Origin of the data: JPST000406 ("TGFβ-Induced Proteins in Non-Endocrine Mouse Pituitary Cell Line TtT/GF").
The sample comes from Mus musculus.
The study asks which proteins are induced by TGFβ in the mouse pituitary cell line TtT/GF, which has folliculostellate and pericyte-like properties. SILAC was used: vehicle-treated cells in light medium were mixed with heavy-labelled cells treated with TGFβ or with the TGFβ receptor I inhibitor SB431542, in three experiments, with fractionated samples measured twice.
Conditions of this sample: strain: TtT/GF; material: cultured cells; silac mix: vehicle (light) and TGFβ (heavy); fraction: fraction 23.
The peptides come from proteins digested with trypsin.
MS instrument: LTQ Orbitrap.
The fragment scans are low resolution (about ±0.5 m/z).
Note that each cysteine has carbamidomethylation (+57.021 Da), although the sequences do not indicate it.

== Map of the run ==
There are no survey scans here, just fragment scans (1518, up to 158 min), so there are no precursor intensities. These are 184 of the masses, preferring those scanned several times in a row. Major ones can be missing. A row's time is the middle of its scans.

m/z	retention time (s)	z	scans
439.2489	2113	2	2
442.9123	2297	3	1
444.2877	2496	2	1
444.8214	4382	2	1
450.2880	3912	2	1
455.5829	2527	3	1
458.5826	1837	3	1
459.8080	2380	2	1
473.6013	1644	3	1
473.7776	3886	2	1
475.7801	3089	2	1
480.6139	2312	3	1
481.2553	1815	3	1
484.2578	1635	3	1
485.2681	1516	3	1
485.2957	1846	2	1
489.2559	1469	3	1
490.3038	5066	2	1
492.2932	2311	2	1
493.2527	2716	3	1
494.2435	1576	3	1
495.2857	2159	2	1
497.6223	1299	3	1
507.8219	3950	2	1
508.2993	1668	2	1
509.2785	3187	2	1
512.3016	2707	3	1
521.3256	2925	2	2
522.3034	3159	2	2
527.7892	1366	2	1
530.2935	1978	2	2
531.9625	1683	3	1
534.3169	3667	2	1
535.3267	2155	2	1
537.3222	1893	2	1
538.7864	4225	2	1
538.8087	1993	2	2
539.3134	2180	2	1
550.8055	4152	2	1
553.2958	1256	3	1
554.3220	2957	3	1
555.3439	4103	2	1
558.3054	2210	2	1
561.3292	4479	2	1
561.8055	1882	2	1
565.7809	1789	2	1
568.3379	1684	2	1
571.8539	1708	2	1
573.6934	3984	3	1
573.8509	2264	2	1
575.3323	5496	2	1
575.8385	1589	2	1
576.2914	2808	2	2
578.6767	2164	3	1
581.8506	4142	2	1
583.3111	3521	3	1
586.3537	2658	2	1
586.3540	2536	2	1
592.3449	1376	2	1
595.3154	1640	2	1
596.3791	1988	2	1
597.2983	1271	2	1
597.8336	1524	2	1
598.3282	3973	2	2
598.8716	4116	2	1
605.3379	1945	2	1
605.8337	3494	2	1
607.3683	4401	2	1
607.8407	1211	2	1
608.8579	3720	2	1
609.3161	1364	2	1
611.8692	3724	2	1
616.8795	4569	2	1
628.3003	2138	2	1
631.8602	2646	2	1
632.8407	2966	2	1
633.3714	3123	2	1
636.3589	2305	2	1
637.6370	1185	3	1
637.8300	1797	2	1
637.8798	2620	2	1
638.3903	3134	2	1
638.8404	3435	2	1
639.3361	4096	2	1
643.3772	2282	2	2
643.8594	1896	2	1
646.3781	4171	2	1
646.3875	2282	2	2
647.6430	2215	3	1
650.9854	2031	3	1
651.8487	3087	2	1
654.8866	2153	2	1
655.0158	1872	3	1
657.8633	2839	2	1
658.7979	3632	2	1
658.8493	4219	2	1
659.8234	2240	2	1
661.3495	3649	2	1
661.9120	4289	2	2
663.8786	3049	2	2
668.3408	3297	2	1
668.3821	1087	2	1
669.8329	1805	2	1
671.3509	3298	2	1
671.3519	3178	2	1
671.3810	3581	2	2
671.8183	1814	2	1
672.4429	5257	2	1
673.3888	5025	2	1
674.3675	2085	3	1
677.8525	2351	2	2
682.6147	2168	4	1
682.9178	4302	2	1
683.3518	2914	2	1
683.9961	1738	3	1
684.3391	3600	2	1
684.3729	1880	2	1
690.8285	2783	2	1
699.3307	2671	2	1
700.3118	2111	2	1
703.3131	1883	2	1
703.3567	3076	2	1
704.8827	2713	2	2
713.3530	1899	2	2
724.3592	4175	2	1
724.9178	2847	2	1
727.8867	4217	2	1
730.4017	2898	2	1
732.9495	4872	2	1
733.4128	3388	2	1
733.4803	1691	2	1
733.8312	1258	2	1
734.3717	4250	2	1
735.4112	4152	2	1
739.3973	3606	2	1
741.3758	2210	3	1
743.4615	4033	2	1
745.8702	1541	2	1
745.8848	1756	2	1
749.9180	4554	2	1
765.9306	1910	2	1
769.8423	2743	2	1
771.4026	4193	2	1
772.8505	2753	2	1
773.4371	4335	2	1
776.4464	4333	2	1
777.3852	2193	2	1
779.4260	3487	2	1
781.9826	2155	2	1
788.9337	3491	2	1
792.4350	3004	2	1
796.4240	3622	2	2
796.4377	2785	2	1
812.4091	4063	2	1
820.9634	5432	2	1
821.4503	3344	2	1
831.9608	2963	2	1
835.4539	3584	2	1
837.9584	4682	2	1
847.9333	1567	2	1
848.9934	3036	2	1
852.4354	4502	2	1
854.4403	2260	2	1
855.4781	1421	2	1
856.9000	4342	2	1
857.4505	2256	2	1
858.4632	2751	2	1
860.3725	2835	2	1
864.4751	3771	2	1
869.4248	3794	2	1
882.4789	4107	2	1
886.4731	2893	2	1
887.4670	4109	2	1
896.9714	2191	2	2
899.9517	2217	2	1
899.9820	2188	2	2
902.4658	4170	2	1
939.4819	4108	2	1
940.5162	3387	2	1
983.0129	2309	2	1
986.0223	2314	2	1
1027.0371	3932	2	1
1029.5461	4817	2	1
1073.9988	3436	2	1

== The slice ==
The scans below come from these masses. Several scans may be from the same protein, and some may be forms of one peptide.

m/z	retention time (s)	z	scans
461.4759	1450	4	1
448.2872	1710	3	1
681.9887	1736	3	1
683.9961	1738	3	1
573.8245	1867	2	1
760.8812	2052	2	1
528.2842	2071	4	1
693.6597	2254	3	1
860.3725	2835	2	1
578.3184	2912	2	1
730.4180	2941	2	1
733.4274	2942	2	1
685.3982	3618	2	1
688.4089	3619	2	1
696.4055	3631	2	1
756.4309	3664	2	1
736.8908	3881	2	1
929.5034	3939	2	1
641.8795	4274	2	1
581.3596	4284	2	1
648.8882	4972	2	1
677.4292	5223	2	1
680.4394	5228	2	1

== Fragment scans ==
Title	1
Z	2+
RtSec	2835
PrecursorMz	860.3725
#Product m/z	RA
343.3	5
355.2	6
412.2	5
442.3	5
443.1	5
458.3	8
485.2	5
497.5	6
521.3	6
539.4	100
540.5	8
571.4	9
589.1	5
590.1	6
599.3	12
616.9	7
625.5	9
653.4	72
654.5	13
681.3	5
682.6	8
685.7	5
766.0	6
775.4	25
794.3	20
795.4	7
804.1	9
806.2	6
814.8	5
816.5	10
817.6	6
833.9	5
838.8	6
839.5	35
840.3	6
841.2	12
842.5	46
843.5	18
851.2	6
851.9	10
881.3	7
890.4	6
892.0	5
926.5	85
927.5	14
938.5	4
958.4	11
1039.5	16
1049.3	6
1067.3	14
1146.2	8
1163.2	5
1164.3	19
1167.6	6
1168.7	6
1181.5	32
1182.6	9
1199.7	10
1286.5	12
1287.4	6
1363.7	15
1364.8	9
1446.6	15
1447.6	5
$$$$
Candidates, best first: {"LCCSCISWNPSSSR[Label:13C(6)]": "near certain"}
Fragment ions:
m/z 355.2: y3
m/z 442.3: y4
m/z 539.4: y5
m/z 653.4: y6
m/z 839.5: y7
m/z 926.5: y8
m/z 1039.5: y9
m/z 1199.7: y10
m/z 1286.5: y11
m/z 1446.6: y12
m/z 804.1: y13++
m/z 681.3: b5
m/z 794.3: b6
m/z 881.3: b7
m/z 1067.3: b8
m/z 1181.5: b9
m/z 1049.3: b8-H2O
m/z 540.5: y5 13C
m/z 654.5: y6 13C
m/z 795.4: b6 13C
m/z 840.3: y7 13C
m/z 927.5: y8 13C
m/z 1287.4: y11 13C
m/z 1447.6: y12 13C

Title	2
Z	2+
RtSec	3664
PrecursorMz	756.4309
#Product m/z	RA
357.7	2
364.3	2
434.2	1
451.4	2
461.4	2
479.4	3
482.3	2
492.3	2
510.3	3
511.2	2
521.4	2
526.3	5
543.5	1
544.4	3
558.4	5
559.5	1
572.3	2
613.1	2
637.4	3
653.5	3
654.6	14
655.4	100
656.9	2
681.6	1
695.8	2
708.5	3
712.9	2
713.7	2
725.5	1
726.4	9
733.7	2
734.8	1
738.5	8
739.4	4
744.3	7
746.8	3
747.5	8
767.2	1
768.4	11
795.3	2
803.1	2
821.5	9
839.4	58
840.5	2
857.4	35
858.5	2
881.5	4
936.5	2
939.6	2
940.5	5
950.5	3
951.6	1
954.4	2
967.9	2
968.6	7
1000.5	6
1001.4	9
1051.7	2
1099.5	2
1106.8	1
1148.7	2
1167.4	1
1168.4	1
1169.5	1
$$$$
Candidates, best first: {"ASGTGGLSLLPPPPGGK[Label:13C(6)]": "very likely"}
Fragment ions:
m/z 461.4: y5
m/z 558.4: y6
m/z 655.4: y7
m/z 768.4: y8
m/z 881.5: y9
m/z 968.6: y10
m/z 544.4: b7
m/z 744.3: b9
m/z 857.4: b10
m/z 637.4: y7-H2O
m/z 950.5: y10-H2O
m/z 526.3: b7-H2O
m/z 726.4: b9-H2O
m/z 839.4: b10-H2O
m/z 747.5: parent-H2O++
m/z 559.5: y6 13C
m/z 840.5: b10-H2O 13C
m/z 858.5: b10 13C

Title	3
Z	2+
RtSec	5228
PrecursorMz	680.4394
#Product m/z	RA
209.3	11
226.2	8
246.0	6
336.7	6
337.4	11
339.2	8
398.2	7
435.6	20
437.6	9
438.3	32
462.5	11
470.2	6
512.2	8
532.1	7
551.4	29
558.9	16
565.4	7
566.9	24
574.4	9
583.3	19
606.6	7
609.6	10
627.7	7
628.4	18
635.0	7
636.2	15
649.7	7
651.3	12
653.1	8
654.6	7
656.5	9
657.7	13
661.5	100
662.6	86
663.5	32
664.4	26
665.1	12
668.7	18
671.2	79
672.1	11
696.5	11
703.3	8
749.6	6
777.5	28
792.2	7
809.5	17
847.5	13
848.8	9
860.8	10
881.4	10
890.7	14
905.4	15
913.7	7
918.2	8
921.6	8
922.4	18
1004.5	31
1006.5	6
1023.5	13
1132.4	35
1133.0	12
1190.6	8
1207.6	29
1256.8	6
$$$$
Candidates, best first: {"NLQNLLILTAIK[Label:13C(6)]": "near certain"}
Fragment ions:
m/z 337.4: y3
m/z 438.3: y4
m/z 551.4: y5
m/z 777.5: y7
m/z 890.7: y8
m/z 1004.5: y9
m/z 1132.4: y10
m/z 566.9: y10++
m/z 470.2: b4
m/z 583.3: b5
m/z 696.5: b6
m/z 809.5: b7
m/z 922.4: b8
m/z 1023.5: b9
m/z 1207.6: b11
m/z 339.2: b3-NH3
m/z 565.4: b5-H2O
m/z 792.2: b7-NH3
m/z 905.4: b8-NH3
m/z 1006.5: b9-NH3
m/z 1190.6: b11-NH3
m/z 671.2: parent-H2O++

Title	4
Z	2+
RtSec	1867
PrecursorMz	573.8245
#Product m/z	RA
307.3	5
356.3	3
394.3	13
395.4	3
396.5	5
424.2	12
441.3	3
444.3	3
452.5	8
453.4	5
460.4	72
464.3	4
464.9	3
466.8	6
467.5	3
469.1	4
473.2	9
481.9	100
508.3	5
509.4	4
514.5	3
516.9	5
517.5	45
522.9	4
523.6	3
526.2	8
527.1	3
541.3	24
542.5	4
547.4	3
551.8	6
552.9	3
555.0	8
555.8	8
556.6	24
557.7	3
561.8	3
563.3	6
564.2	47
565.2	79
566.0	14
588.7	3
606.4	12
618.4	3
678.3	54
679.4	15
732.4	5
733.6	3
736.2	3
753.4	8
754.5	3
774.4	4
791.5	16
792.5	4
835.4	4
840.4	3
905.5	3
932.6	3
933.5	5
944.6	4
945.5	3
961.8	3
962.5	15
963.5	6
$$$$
Candidates, best first: {"LAGNLHFSGPK[Label:13C(6)]": "near certain"}
Fragment ions:
m/z 307.3: y3
m/z 394.3: y4
m/z 541.3: y5
m/z 678.3: y6
m/z 791.5: y7
m/z 905.5: y8
m/z 962.5: y9
m/z 481.9: y9++
m/z 517.5: y10++
m/z 356.3: b4
m/z 606.4: b6
m/z 753.4: b7
m/z 840.4: b8
m/z 774.4: y7-NH3
m/z 944.6: y9-H2O
m/z 565.2: parent-H2O++
m/z 395.4: y4 13C
m/z 542.5: y5 13C
m/z 679.4: y6 13C
m/z 754.5: b7 13C
m/z 792.5: y7 13C
m/z 963.5: y9 13C

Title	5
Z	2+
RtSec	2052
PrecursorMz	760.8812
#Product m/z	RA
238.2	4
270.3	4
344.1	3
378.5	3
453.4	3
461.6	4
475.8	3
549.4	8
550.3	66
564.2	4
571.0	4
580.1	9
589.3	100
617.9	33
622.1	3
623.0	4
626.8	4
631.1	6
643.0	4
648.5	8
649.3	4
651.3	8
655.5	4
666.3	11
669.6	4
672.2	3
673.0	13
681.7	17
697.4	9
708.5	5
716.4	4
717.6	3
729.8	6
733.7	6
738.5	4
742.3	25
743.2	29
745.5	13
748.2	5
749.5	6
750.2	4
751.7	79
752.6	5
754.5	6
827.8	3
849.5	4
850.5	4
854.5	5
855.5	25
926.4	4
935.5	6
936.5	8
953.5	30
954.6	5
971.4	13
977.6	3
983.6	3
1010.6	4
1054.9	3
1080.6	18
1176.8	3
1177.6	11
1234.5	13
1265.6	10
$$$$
Candidates, best first: {"GTQGPPGATGFPGSAGR[Label:13C(6)]": "near certain"}
Fragment ions:
m/z 238.2: y2
m/z 453.4: y5
m/z 550.3: y6
m/z 697.4: y7
m/z 754.5: y8
m/z 855.5: y9
m/z 926.4: y10
m/z 983.6: y11
m/z 1080.6: y12
m/z 1177.6: y13
m/z 589.3: y13++
m/z 1234.5: y14
m/z 617.9: y14++
m/z 681.7: y15++
m/z 344.1: b4
m/z 666.3: b8
m/z 971.4: b11
m/z 673.0: y15-H2O++
m/z 270.3: b3-NH3
m/z 648.5: b8-H2O
m/z 749.5: b9-H2O
m/z 953.5: b11-H2O
m/z 1265.6: b15-H2O
m/z 751.7: parent-H2O++

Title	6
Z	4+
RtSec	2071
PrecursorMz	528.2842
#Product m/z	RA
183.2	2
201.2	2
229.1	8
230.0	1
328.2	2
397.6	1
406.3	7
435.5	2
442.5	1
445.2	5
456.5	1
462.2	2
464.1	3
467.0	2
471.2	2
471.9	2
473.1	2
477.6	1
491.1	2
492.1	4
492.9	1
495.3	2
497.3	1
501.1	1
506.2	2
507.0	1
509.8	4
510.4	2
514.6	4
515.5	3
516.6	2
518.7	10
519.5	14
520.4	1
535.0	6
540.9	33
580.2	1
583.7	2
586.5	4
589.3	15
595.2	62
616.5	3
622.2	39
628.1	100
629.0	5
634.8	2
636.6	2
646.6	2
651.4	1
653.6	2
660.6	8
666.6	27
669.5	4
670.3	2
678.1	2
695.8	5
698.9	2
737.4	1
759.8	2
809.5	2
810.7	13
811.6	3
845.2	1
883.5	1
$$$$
Candidates, best first: {"LDVYTQWHQQPQTTK[Label:13C(6)]PK[Label:13C(6)]": "near certain"}
Fragment ions:
m/z 406.3: y7++
m/z 695.8: y11++
m/z 810.7: y13++
m/z 540.9: y13+++
m/z 595.2: y14+++
m/z 628.1: y15+++
m/z 666.6: y16+++
m/z 229.1: b2
m/z 698.9: b11++
m/z 589.3: y14-H2O+++
m/z 622.2: y15-H2O+++

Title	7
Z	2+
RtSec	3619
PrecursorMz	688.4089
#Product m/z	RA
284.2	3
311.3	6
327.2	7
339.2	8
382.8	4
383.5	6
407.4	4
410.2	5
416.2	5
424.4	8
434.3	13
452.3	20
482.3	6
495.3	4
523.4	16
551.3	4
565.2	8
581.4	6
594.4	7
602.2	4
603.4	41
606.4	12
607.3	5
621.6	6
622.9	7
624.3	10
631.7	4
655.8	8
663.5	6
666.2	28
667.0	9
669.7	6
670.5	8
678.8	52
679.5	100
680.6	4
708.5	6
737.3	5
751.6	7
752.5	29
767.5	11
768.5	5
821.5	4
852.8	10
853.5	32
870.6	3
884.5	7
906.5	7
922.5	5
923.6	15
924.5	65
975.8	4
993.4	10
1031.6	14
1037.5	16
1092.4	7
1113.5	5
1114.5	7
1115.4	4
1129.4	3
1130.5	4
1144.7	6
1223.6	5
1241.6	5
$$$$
Candidates, best first: {"LGPALATGNVVVMK[Label:13C(6)]": "near certain"}
Fragment ions:
m/z 284.2: y2
m/z 482.3: y4
m/z 581.4: y5
m/z 752.5: y7
m/z 853.5: y8
m/z 924.5: y9
m/z 1037.5: y10
m/z 603.4: y12++
m/z 339.2: b4
m/z 452.3: b5
m/z 523.4: b6
m/z 624.3: b7
m/z 993.4: b11
m/z 1223.6: b13
m/z 906.5: y9-H2O
m/z 434.3: b5-H2O
m/z 606.4: b7-H2O
m/z 663.5: b8-H2O
m/z 311.3: a4
m/z 424.4: a5
m/z 495.3: a6
m/z 679.5: parent-H2O++
m/z 607.3: b7-H2O 13C

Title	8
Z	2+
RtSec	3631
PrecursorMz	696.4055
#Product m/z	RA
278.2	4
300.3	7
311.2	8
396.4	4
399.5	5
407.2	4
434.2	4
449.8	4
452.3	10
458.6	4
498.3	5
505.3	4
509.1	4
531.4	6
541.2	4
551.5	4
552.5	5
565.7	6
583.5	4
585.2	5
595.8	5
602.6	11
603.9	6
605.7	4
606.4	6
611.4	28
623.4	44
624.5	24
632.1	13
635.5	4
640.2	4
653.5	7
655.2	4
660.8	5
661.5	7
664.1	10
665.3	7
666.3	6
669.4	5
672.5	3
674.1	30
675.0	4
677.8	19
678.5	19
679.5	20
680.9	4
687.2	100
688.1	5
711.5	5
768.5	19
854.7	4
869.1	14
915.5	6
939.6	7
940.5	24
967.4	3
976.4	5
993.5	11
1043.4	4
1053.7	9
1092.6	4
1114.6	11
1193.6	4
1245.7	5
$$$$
Relative to scan 7, the neutral mass is about 15.99 Da heavier. Shared peaks include that scan's b5 and b11. Shifted by that mass: scan 7's y2 to 300.3, y4 to 498.3, y7 to 768.5, y9 to 940.5, y10 to 1053.7.
Candidates, best first: {"LGPALATGNVVVM[Oxidation]K[Label:13C(6)]": "near certain"}
Fragment ions:
m/z 300.3: y2
m/z 498.3: y4
m/z 711.5: y6
m/z 768.5: y7
m/z 940.5: y9
m/z 1053.7: y10
m/z 611.4: y12++
m/z 452.3: b5
m/z 993.5: b11
m/z 1092.6: b12
m/z 602.6: y12-H2O++
m/z 434.2: b5-H2O
m/z 505.3: b6-H2O
m/z 606.4: b7-H2O
m/z 311.2: a4
m/z 687.2: parent-H2O++

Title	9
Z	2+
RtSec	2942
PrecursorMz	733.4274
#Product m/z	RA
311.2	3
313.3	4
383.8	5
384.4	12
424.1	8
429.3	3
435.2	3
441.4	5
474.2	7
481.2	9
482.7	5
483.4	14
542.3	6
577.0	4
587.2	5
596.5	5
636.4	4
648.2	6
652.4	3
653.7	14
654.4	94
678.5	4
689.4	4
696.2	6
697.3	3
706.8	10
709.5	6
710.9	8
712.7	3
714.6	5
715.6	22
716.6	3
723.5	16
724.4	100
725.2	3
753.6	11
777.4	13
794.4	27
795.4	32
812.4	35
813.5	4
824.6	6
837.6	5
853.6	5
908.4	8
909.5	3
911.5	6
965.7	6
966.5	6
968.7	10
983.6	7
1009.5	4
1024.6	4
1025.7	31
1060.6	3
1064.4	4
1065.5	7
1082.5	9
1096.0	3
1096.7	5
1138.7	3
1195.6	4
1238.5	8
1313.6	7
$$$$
Candidates, best first: {"GNVGIGGSAVPPPPIK[Label:13C(6)]": "near certain"}
Fragment ions:
m/z 654.4: y6
m/z 753.6: y7
m/z 824.6: y8
m/z 911.5: y9
m/z 968.7: y10
m/z 1025.7: y11
m/z 1138.7: y12
m/z 441.4: b5
m/z 812.4: b10
m/z 1313.6: b15
m/z 636.4: y6-H2O
m/z 311.2: b4-NH3
m/z 481.2: b6-NH3
m/z 794.4: b10-H2O
m/z 795.4: b10-NH3
m/z 724.4: parent-H2O++
m/z 813.5: b10 13C

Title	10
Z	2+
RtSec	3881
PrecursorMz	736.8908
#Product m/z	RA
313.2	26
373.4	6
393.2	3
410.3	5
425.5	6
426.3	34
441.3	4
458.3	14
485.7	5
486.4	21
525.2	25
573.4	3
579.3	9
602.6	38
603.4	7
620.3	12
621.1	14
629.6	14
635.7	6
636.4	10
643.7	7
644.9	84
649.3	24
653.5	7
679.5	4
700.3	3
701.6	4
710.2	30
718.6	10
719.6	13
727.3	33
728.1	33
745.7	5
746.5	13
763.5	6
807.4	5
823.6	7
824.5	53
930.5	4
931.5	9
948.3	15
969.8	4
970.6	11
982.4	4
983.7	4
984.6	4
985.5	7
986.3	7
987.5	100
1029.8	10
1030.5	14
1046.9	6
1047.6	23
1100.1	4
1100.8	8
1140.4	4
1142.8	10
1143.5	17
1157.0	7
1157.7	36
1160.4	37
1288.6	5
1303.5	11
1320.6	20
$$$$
Candidates, best first: {"ALMGLYNGQVLCK[Label:13C(6)]": "near certain"}
Fragment ions:
m/z 313.2: y2
m/z 426.3: y3
m/z 525.2: y4
m/z 653.5: y5
m/z 710.2: y6
m/z 824.5: y7
m/z 987.5: y8
m/z 1100.8: y9
m/z 1157.7: y10
m/z 579.3: y10++
m/z 1288.6: y11
m/z 644.9: y11++
m/z 701.6: y12++
m/z 373.4: b4
m/z 486.4: b5
m/z 649.3: b6
m/z 763.5: b7
m/z 948.3: b9
m/z 1047.6: b10
m/z 1160.4: b11
m/z 1320.6: b12
m/z 636.4: y5-NH3
m/z 807.4: y7-NH3
m/z 970.6: y8-NH3
m/z 930.5: b9-H2O
m/z 931.5: b9-NH3
m/z 1030.5: b10-NH3
m/z 1142.8: b11-H2O
m/z 1143.5: b11-NH3
m/z 458.3: a5

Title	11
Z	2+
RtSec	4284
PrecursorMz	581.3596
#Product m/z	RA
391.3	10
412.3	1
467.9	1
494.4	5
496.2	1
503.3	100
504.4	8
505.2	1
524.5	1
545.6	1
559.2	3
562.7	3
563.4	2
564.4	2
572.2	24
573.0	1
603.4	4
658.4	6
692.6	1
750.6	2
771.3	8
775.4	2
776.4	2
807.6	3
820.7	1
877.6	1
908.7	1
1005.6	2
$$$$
Candidates, best first: {"GVPTGFVLPIR[Label:13C(6)]": "near certain"}
Fragment ions:
m/z 391.3: y3
m/z 603.4: y5
m/z 750.6: y6
m/z 807.6: y7
m/z 1005.6: y9
m/z 503.3: y9++
m/z 412.3: b5
m/z 559.2: b6
m/z 658.4: b7
m/z 771.3: b8
m/z 494.4: y9-H2O++
m/z 572.2: parent-H2O++

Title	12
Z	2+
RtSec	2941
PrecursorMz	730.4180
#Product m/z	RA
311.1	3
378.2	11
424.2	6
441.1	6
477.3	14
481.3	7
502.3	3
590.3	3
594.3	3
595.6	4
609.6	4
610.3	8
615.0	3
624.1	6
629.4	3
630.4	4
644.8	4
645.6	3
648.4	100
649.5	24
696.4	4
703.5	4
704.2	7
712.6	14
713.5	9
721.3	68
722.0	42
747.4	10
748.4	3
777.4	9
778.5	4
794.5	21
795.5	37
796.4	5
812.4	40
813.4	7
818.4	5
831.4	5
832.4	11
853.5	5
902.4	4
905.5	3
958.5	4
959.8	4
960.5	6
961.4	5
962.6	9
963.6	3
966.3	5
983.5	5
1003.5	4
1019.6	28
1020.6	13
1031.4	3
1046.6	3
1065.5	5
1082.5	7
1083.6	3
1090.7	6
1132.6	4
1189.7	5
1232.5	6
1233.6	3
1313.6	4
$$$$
Against scan 9, the neutral mass is about 6.02 Da lighter. Shared peaks include that scan's b5, b10 and b15. Shifted by that mass: that scan's y6 to 648.4, y7 to 747.4, y9 to 905.5, y10 to 962.6, y11 to 1019.6.
Candidates, best first: {"GNVGIGGSAVPPPPIK": "near certain"}
Fragment ions:
m/z 648.4: y6
m/z 747.4: y7
m/z 905.5: y9
m/z 962.6: y10
m/z 1019.6: y11
m/z 1132.6: y12
m/z 1189.7: y13
m/z 441.1: b5
m/z 812.4: b10
m/z 1313.6: b15
m/z 630.4: y6-H2O
m/z 311.1: b4-NH3
m/z 424.2: b5-NH3
m/z 481.3: b6-NH3
m/z 696.4: b9-NH3
m/z 794.5: b10-H2O
m/z 795.5: b10-NH3
m/z 721.3: parent-H2O++
m/z 649.5: y6 13C
m/z 748.4: y7 13C
m/z 796.4: b10-NH3 13C
m/z 813.4: b10 13C
m/z 963.6: y10 13C
m/z 1020.6: y11 13C

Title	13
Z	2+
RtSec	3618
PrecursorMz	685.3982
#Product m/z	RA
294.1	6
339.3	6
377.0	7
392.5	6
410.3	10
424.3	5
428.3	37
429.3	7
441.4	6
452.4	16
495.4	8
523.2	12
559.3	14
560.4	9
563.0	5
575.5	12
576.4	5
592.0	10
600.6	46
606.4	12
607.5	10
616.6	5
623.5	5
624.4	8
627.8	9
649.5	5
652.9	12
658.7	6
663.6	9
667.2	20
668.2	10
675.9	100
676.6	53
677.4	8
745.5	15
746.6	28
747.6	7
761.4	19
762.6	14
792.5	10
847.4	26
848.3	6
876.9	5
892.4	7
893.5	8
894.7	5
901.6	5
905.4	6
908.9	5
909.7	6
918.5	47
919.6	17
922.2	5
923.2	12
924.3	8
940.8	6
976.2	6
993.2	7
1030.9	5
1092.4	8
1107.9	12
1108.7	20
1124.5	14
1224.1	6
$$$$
Relative to scan 7, this peptide measures about 6.02 Da lighter. The peaks in common include scan 7's b4, b5, b6 and b7. Moved by the same mass, divided by the ion's charge: that scan's y5 to 575.5, y7 to 746.6, y8 to 847.4, y9 to 918.5, y12++ to 600.6.
Candidates, best first: {"LGPALATGNVVVMK": "near certain"}
Fragment ions:
m/z 575.5: y5
m/z 746.6: y7
m/z 847.4: y8
m/z 918.5: y9
m/z 600.6: y12++
m/z 339.3: b4
m/z 452.4: b5
m/z 523.2: b6
m/z 624.4: b7
m/z 901.6: y9-NH3
m/z 606.4: b7-H2O
m/z 495.4: a6
m/z 675.9: parent-H2O++
m/z 576.4: y5 13C
m/z 747.6: y7 13C
m/z 848.3: y8 13C
m/z 919.6: y9 13C

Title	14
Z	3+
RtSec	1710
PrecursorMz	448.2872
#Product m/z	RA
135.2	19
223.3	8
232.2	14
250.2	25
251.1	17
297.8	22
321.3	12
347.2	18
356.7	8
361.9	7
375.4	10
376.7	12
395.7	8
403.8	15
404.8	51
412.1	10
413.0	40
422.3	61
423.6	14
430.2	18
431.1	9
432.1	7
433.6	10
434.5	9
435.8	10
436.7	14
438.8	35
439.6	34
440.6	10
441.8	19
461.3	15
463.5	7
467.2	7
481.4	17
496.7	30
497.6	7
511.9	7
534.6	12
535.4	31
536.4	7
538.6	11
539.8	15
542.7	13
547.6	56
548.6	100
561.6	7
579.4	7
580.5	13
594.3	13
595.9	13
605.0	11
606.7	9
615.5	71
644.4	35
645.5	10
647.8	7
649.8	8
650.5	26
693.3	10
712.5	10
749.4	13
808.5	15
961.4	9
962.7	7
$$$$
Candidates, best first: {"LK[Label:13C(6)]K[Label:13C(6)]PDVDITAPK[Label:13C(6)]": "near certain"}
Fragment ions:
m/z 250.2: y2
m/z 321.3: y3
m/z 422.3: y4
m/z 535.4: y5
m/z 650.5: y6
m/z 749.4: y7
m/z 375.4: y7++
m/z 961.4: y9
m/z 481.4: y9++
m/z 548.6: y10++
m/z 615.5: y11++
m/z 594.3: b5
m/z 297.8: b5++
m/z 347.2: b6++
m/z 808.5: b7
m/z 404.8: b7++
m/z 511.9: b9++
m/z 547.6: b10++
m/z 595.9: b11++
m/z 135.2: y1-H2O
m/z 395.7: b7-H2O++
m/z 538.6: b10-H2O++
m/z 232.2: y2-H2O or b6+++
m/z 536.4: y5 13C

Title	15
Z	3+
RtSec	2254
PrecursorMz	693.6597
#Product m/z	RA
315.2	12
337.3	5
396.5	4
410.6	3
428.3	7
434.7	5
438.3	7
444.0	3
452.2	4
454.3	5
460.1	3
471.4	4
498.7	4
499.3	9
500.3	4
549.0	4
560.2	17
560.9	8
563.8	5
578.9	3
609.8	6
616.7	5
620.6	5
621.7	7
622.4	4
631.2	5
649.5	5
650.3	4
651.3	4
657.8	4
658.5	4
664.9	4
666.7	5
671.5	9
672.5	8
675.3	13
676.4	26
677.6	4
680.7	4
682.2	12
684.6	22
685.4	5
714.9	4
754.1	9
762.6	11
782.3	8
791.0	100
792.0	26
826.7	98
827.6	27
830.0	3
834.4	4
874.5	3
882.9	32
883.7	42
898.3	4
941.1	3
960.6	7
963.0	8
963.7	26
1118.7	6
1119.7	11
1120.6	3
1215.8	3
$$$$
Candidates, best first: {"GPCLAGQYLSEGNCK[Label:13C(6)]PCR[Label:13C(6)]": "near certain"}
Fragment ions:
m/z 438.3: y3
m/z 1119.7: y9
m/z 560.2: y9++
m/z 762.6: y12++
m/z 791.0: y13++
m/z 826.7: y14++
m/z 882.9: y15++
m/z 315.2: b3
m/z 428.3: b4
m/z 499.3: b5
m/z 684.6: b7
m/z 960.6: b9
m/z 500.3: b5 13C
m/z 1120.6: y9 13C

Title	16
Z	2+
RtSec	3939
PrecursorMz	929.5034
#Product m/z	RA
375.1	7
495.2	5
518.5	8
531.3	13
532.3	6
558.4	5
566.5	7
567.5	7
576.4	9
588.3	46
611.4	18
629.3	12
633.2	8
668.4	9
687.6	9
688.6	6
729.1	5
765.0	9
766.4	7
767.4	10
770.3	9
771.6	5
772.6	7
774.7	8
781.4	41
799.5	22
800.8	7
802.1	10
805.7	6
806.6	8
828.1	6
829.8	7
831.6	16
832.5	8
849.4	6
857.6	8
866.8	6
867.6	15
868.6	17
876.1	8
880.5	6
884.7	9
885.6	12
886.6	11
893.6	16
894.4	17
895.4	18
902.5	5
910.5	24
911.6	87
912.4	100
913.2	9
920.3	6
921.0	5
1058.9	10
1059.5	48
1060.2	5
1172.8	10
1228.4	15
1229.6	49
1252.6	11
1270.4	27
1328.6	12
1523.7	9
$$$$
Candidates, best first: {"SGLGSQVGLMPGSVGPVGPR[Label:13C(6)]": "near certain"}
Fragment ions:
m/z 531.3: y5
m/z 588.3: y6
m/z 687.6: y7
m/z 774.7: y8
m/z 831.6: y9
m/z 1059.5: y11
m/z 1172.8: y12
m/z 1229.6: y13
m/z 1328.6: y14
m/z 729.1: y15++
m/z 772.6: y16++
m/z 800.8: y17++
m/z 857.6: y18++
m/z 629.3: b7
m/z 799.5: b9
m/z 1270.4: b14
m/z 1523.7: b17
m/z 910.5: y10-H2O
m/z 911.6: y10-NH3
m/z 611.4: b7-H2O
m/z 668.4: b8-H2O
m/z 781.4: b9-H2O
m/z 912.4: b10-H2O
m/z 1252.6: b14-H2O
m/z 771.6: a9
m/z 902.5: a10
m/z 832.5: y9 13C

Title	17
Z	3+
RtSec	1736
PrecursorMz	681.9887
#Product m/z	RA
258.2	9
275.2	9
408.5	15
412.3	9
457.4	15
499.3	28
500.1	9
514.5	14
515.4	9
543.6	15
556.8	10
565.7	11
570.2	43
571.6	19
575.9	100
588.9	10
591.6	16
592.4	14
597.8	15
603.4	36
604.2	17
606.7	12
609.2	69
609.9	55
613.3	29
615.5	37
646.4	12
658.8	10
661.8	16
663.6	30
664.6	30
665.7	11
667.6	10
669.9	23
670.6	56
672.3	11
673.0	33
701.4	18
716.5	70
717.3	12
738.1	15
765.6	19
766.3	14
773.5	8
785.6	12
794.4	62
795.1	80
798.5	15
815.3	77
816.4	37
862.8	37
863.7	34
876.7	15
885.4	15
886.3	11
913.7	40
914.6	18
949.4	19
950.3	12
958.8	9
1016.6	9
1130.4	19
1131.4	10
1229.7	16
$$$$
Candidates, best first: {"AFTHGVAMSGGGGVNMASHQK": "near certain"}
Fragment ions:
m/z 275.2: y2
m/z 412.3: y3
m/z 499.3: y4
m/z 570.2: y5
m/z 701.4: y6
m/z 571.6: y12++
m/z 716.5: y15++
m/z 766.3: y16++
m/z 794.4: y17++
m/z 862.8: y18++
m/z 575.9: y18+++
m/z 913.7: y19++
m/z 609.2: y19+++
m/z 613.3: b6
m/z 1130.4: b13
m/z 565.7: b13++
m/z 738.1: b16++
m/z 773.5: b17++
m/z 885.4: b19++
m/z 949.4: b20++
m/z 556.8: b13-H2O++
m/z 615.5: y13++ or b14++
m/z 815.3: y7 or b8
m/z 1229.7: y13 or b14
m/z 1131.4: b13 13C

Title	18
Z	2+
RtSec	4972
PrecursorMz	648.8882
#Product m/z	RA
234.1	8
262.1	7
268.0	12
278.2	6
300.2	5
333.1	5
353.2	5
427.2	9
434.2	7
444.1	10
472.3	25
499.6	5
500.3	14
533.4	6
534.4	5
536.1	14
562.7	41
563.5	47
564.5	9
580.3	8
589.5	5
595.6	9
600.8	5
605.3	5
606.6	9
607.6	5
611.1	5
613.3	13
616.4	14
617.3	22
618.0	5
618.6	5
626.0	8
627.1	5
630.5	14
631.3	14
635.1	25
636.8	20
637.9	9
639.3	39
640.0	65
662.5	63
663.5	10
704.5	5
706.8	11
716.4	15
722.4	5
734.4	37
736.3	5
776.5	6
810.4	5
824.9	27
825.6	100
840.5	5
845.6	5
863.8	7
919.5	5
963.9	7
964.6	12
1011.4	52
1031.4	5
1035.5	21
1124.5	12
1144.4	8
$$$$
Candidates, best first: {"ATLWYVPLSLK[Label:13C(6)]": "near certain"}
Fragment ions:
m/z 353.2: y3
m/z 563.5: y5
m/z 662.5: y6
m/z 825.6: y7
m/z 1011.4: y8
m/z 1124.5: y9
m/z 562.7: y9++
m/z 613.3: y10++
m/z 472.3: b4
m/z 635.1: b5
m/z 734.4: b6
m/z 1031.4: b9
m/z 268.0: b3-H2O
m/z 617.3: b5-H2O
m/z 716.4: b6-H2O
m/z 444.1: a4
m/z 640.0: parent-H2O++
m/z 564.5: y5 13C
m/z 663.5: y6 13C

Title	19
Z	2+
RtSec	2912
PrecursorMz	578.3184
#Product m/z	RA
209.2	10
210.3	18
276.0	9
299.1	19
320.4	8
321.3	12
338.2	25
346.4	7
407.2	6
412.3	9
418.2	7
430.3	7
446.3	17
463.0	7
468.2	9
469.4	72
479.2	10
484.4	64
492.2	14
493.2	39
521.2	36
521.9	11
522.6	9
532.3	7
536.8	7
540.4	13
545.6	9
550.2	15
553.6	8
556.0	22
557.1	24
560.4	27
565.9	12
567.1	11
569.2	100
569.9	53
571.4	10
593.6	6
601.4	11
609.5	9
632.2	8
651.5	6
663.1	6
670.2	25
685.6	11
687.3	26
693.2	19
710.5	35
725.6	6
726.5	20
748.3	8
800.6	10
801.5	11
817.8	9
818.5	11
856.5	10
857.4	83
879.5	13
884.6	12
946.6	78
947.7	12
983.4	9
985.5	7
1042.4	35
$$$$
Candidates, best first: {"IGQFQLMQGK[Label:13C(6)]": "near certain"}
Fragment ions:
m/z 210.3: y2
m/z 338.2: y3
m/z 469.4: y4
m/z 710.5: y6
m/z 857.4: y7
m/z 493.2: y8++
m/z 1042.4: y9
m/z 521.9: y9++
m/z 299.1: b3
m/z 446.3: b4
m/z 687.3: b6
m/z 818.5: b7
m/z 946.6: b8
m/z 320.4: y3-H2O
m/z 801.5: b7-NH3
m/z 418.2: a4
m/z 569.2: parent-H2O++
m/z 947.7: b8 13C

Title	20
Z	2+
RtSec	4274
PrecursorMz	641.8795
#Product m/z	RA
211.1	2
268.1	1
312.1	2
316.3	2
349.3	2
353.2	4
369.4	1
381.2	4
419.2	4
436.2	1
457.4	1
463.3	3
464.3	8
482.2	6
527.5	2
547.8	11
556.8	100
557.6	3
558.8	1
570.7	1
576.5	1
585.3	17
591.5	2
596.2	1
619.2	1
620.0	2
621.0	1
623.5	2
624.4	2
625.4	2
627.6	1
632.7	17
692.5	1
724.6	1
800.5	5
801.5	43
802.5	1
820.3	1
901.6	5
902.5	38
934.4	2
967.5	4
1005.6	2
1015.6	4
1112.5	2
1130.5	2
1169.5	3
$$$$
Candidates, best first: {"IGPITPLQFYK[Label:13C(6)]": "near certain"}
Fragment ions:
m/z 316.3: y2
m/z 463.3: y3
m/z 801.5: y6
m/z 902.5: y7
m/z 1015.6: y8
m/z 556.8: y9++
m/z 1169.5: y10
m/z 585.3: y10++
m/z 381.2: b4
m/z 482.2: b5
m/z 967.5: b9
m/z 1130.5: b10
m/z 547.8: y9-H2O++
m/z 464.3: b5-H2O
m/z 353.2: a4
m/z 632.7: parent-H2O++

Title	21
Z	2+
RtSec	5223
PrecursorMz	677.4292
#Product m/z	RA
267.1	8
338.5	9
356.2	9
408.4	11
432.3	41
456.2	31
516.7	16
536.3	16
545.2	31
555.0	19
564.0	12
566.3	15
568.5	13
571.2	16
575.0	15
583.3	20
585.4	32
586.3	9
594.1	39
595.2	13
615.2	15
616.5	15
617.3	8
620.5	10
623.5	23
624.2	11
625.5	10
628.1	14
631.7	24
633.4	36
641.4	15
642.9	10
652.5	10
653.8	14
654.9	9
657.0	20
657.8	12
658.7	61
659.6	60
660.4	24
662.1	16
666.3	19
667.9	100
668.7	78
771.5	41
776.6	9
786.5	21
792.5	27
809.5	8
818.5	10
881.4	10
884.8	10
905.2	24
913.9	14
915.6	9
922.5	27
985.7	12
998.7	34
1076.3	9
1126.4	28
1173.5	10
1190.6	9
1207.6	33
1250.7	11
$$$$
Compared with scan 3, this peptide measures about 6.02 Da lighter. Shared peaks include that scan's b5, b7, b8 and b11. Shifted by that mass: scan 3's y4 to 432.3, y5 to 545.2, y7 to 771.5, y8 to 884.8, y9 to 998.7.
Candidates, best first: {"NLQNLLILTAIK": "near certain"}
Fragment ions:
m/z 432.3: y4
m/z 545.2: y5
m/z 658.7: y6
m/z 771.5: y7
m/z 884.8: y8
m/z 998.7: y9
m/z 564.0: y10++
m/z 620.5: y11++
m/z 356.2: b3
m/z 583.3: b5
m/z 809.5: b7
m/z 922.5: b8
m/z 1207.6: b11
m/z 566.3: b5-NH3
m/z 792.5: b7-NH3
m/z 1190.6: b11-NH3

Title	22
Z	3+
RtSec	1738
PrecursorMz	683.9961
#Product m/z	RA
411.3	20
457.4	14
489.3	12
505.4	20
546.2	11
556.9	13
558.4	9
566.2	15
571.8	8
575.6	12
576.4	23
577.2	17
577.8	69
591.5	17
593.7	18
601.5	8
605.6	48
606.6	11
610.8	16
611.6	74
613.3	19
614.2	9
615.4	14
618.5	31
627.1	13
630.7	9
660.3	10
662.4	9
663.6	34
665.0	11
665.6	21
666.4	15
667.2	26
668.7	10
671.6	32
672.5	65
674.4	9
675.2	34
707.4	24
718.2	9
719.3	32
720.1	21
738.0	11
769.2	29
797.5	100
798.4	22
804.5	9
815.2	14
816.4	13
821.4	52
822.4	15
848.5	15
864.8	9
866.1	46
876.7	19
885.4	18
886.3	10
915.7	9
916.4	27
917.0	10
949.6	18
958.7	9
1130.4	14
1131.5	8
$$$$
Against scan 17, the neutral mass is about 6.02 Da heavier. Recurring here: that scan's b6, b13, b16++, b19++ and b20++. Moved by the same mass, divided by the ion's charge: that scan's y4 to 505.4, y5 to 576.4, y6 to 707.4, y15++ to 719.3, y16++ to 769.2.
Candidates, best first: {"AFTHGVAMSGGGGVNMASHQK[Label:13C(6)]": "near certain"}
Fragment ions:
m/z 505.4: y4
m/z 576.4: y5
m/z 707.4: y6
m/z 821.4: y7
m/z 546.2: y11++
m/z 618.5: y13++
m/z 719.3: y15++
m/z 769.2: y16++
m/z 797.5: y17++
m/z 866.1: y18++
m/z 577.8: y18+++
m/z 916.4: y19++
m/z 611.6: y19+++
m/z 457.4: b4
m/z 613.3: b6
m/z 1130.4: b13
m/z 615.4: b14++
m/z 672.5: b15++
m/z 738.0: b16++
m/z 885.4: b19++
m/z 949.6: b20++
m/z 558.4: y5-H2O
m/z 804.5: y7-NH3
m/z 666.4: b7-H2O
m/z 663.6: b15-H2O++
m/z 614.2: b6 13C
m/z 822.4: y7 13C
m/z 1131.5: b13 13C

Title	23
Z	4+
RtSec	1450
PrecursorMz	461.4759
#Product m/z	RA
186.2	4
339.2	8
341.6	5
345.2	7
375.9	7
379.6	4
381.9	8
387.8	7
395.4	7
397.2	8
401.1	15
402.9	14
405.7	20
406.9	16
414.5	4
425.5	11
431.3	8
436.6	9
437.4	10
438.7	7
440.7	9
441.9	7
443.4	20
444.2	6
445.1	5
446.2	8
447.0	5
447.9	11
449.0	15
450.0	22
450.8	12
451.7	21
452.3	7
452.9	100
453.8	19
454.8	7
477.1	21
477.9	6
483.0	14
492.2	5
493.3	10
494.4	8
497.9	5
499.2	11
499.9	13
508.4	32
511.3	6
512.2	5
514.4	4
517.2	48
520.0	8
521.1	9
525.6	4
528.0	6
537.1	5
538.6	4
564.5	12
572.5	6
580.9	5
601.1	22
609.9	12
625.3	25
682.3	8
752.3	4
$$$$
Candidates, best first: {"K[Label:13C(6)]FDPMGQQTCSAHPAR[Label:13C(6)]": "near certain"}
Fragment ions:
m/z 402.9: y7++
m/z 452.9: y8++
m/z 517.2: y9++
m/z 609.9: y11++
m/z 397.2: b3
m/z 625.3: b5
m/z 682.3: b6
m/z 405.7: b7++
m/z 499.2: b13+++
m/z 508.4: y9-H2O++

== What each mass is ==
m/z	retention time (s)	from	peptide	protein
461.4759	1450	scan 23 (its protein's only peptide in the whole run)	K[Label:13C(6)]FDPMGQQTCSAHPAR[Label:13C(6)]	Nop10 (rests on one peptide)
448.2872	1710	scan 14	LK[Label:13C(6)]K[Label:13C(6)]PDVDITAPK[Label:13C(6)]	Ahnak
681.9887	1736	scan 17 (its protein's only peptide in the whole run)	AFTHGVAMSGGGGVNMASHQK	Add3 (rests on one peptide)
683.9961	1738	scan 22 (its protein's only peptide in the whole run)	AFTHGVAMSGGGGVNMASHQK[Label:13C(6)]	Add3 (rests on one peptide)
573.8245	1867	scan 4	LAGNLHFSGPK[Label:13C(6)]	Ahnak
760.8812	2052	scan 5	GTQGPPGATGFPGSAGR[Label:13C(6)]	Col5a2
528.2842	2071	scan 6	LDVYTQWHQQPQTTK[Label:13C(6)]PK[Label:13C(6)]	Palld
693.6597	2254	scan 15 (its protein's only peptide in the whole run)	GPCLAGQYLSEGNCK[Label:13C(6)]PCR[Label:13C(6)]	Tnfrsf10b (rests on one peptide)
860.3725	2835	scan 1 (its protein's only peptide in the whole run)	LCCSCISWNPSSSR[Label:13C(6)]	Seh1l (rests on one peptide)
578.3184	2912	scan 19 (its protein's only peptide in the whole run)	IGQFQLMQGK[Label:13C(6)]	Ivd (rests on one peptide)
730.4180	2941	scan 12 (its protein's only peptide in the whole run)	GNVGIGGSAVPPPPIK	Ythdf3 (rests on one peptide)
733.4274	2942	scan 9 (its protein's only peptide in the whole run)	GNVGIGGSAVPPPPIK[Label:13C(6)]	Ythdf3 (rests on one peptide)
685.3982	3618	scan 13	LGPALATGNVVVMK	Aldh2
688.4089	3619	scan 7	LGPALATGNVVVMK[Label:13C(6)]	Aldh2
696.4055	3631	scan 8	LGPALATGNVVVM[Oxidation]K[Label:13C(6)]	Aldh2
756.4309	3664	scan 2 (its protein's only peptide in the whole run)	ASGTGGLSLLPPPPGGK[Label:13C(6)]	Necap1 (rests on one peptide)
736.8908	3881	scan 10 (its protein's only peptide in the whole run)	ALMGLYNGQVLCK[Label:13C(6)]	Hadha (rests on one peptide)
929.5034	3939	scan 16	SGLGSQVGLMPGSVGPVGPR[Label:13C(6)]	Col5a2
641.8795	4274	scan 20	IGPITPLQFYK[Label:13C(6)]	Blmh
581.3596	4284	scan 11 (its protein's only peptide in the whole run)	GVPTGFVLPIR[Label:13C(6)]	Mthfd1 (rests on one peptide)
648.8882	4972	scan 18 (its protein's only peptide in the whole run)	ATLWYVPLSLK[Label:13C(6)]	Acot7 (rests on one peptide)
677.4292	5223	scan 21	NLQNLLILTAIK	Cltc
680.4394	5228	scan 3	NLQNLLILTAIK[Label:13C(6)]	Cltc

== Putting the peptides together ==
- Scans 4 and 14: 2 peptides of AHNAK nucleoprotein (Ahnak, E9Q616). These scans cover residues 3101-3112 and 5386-5396 of its 5656 residues.
- Scans 5 and 16: 2 peptides of Collagen alpha-2(V) chain (Col5a2, Q3U962). These scans cover residues 200-219 and 898-914 of its 1497 residues.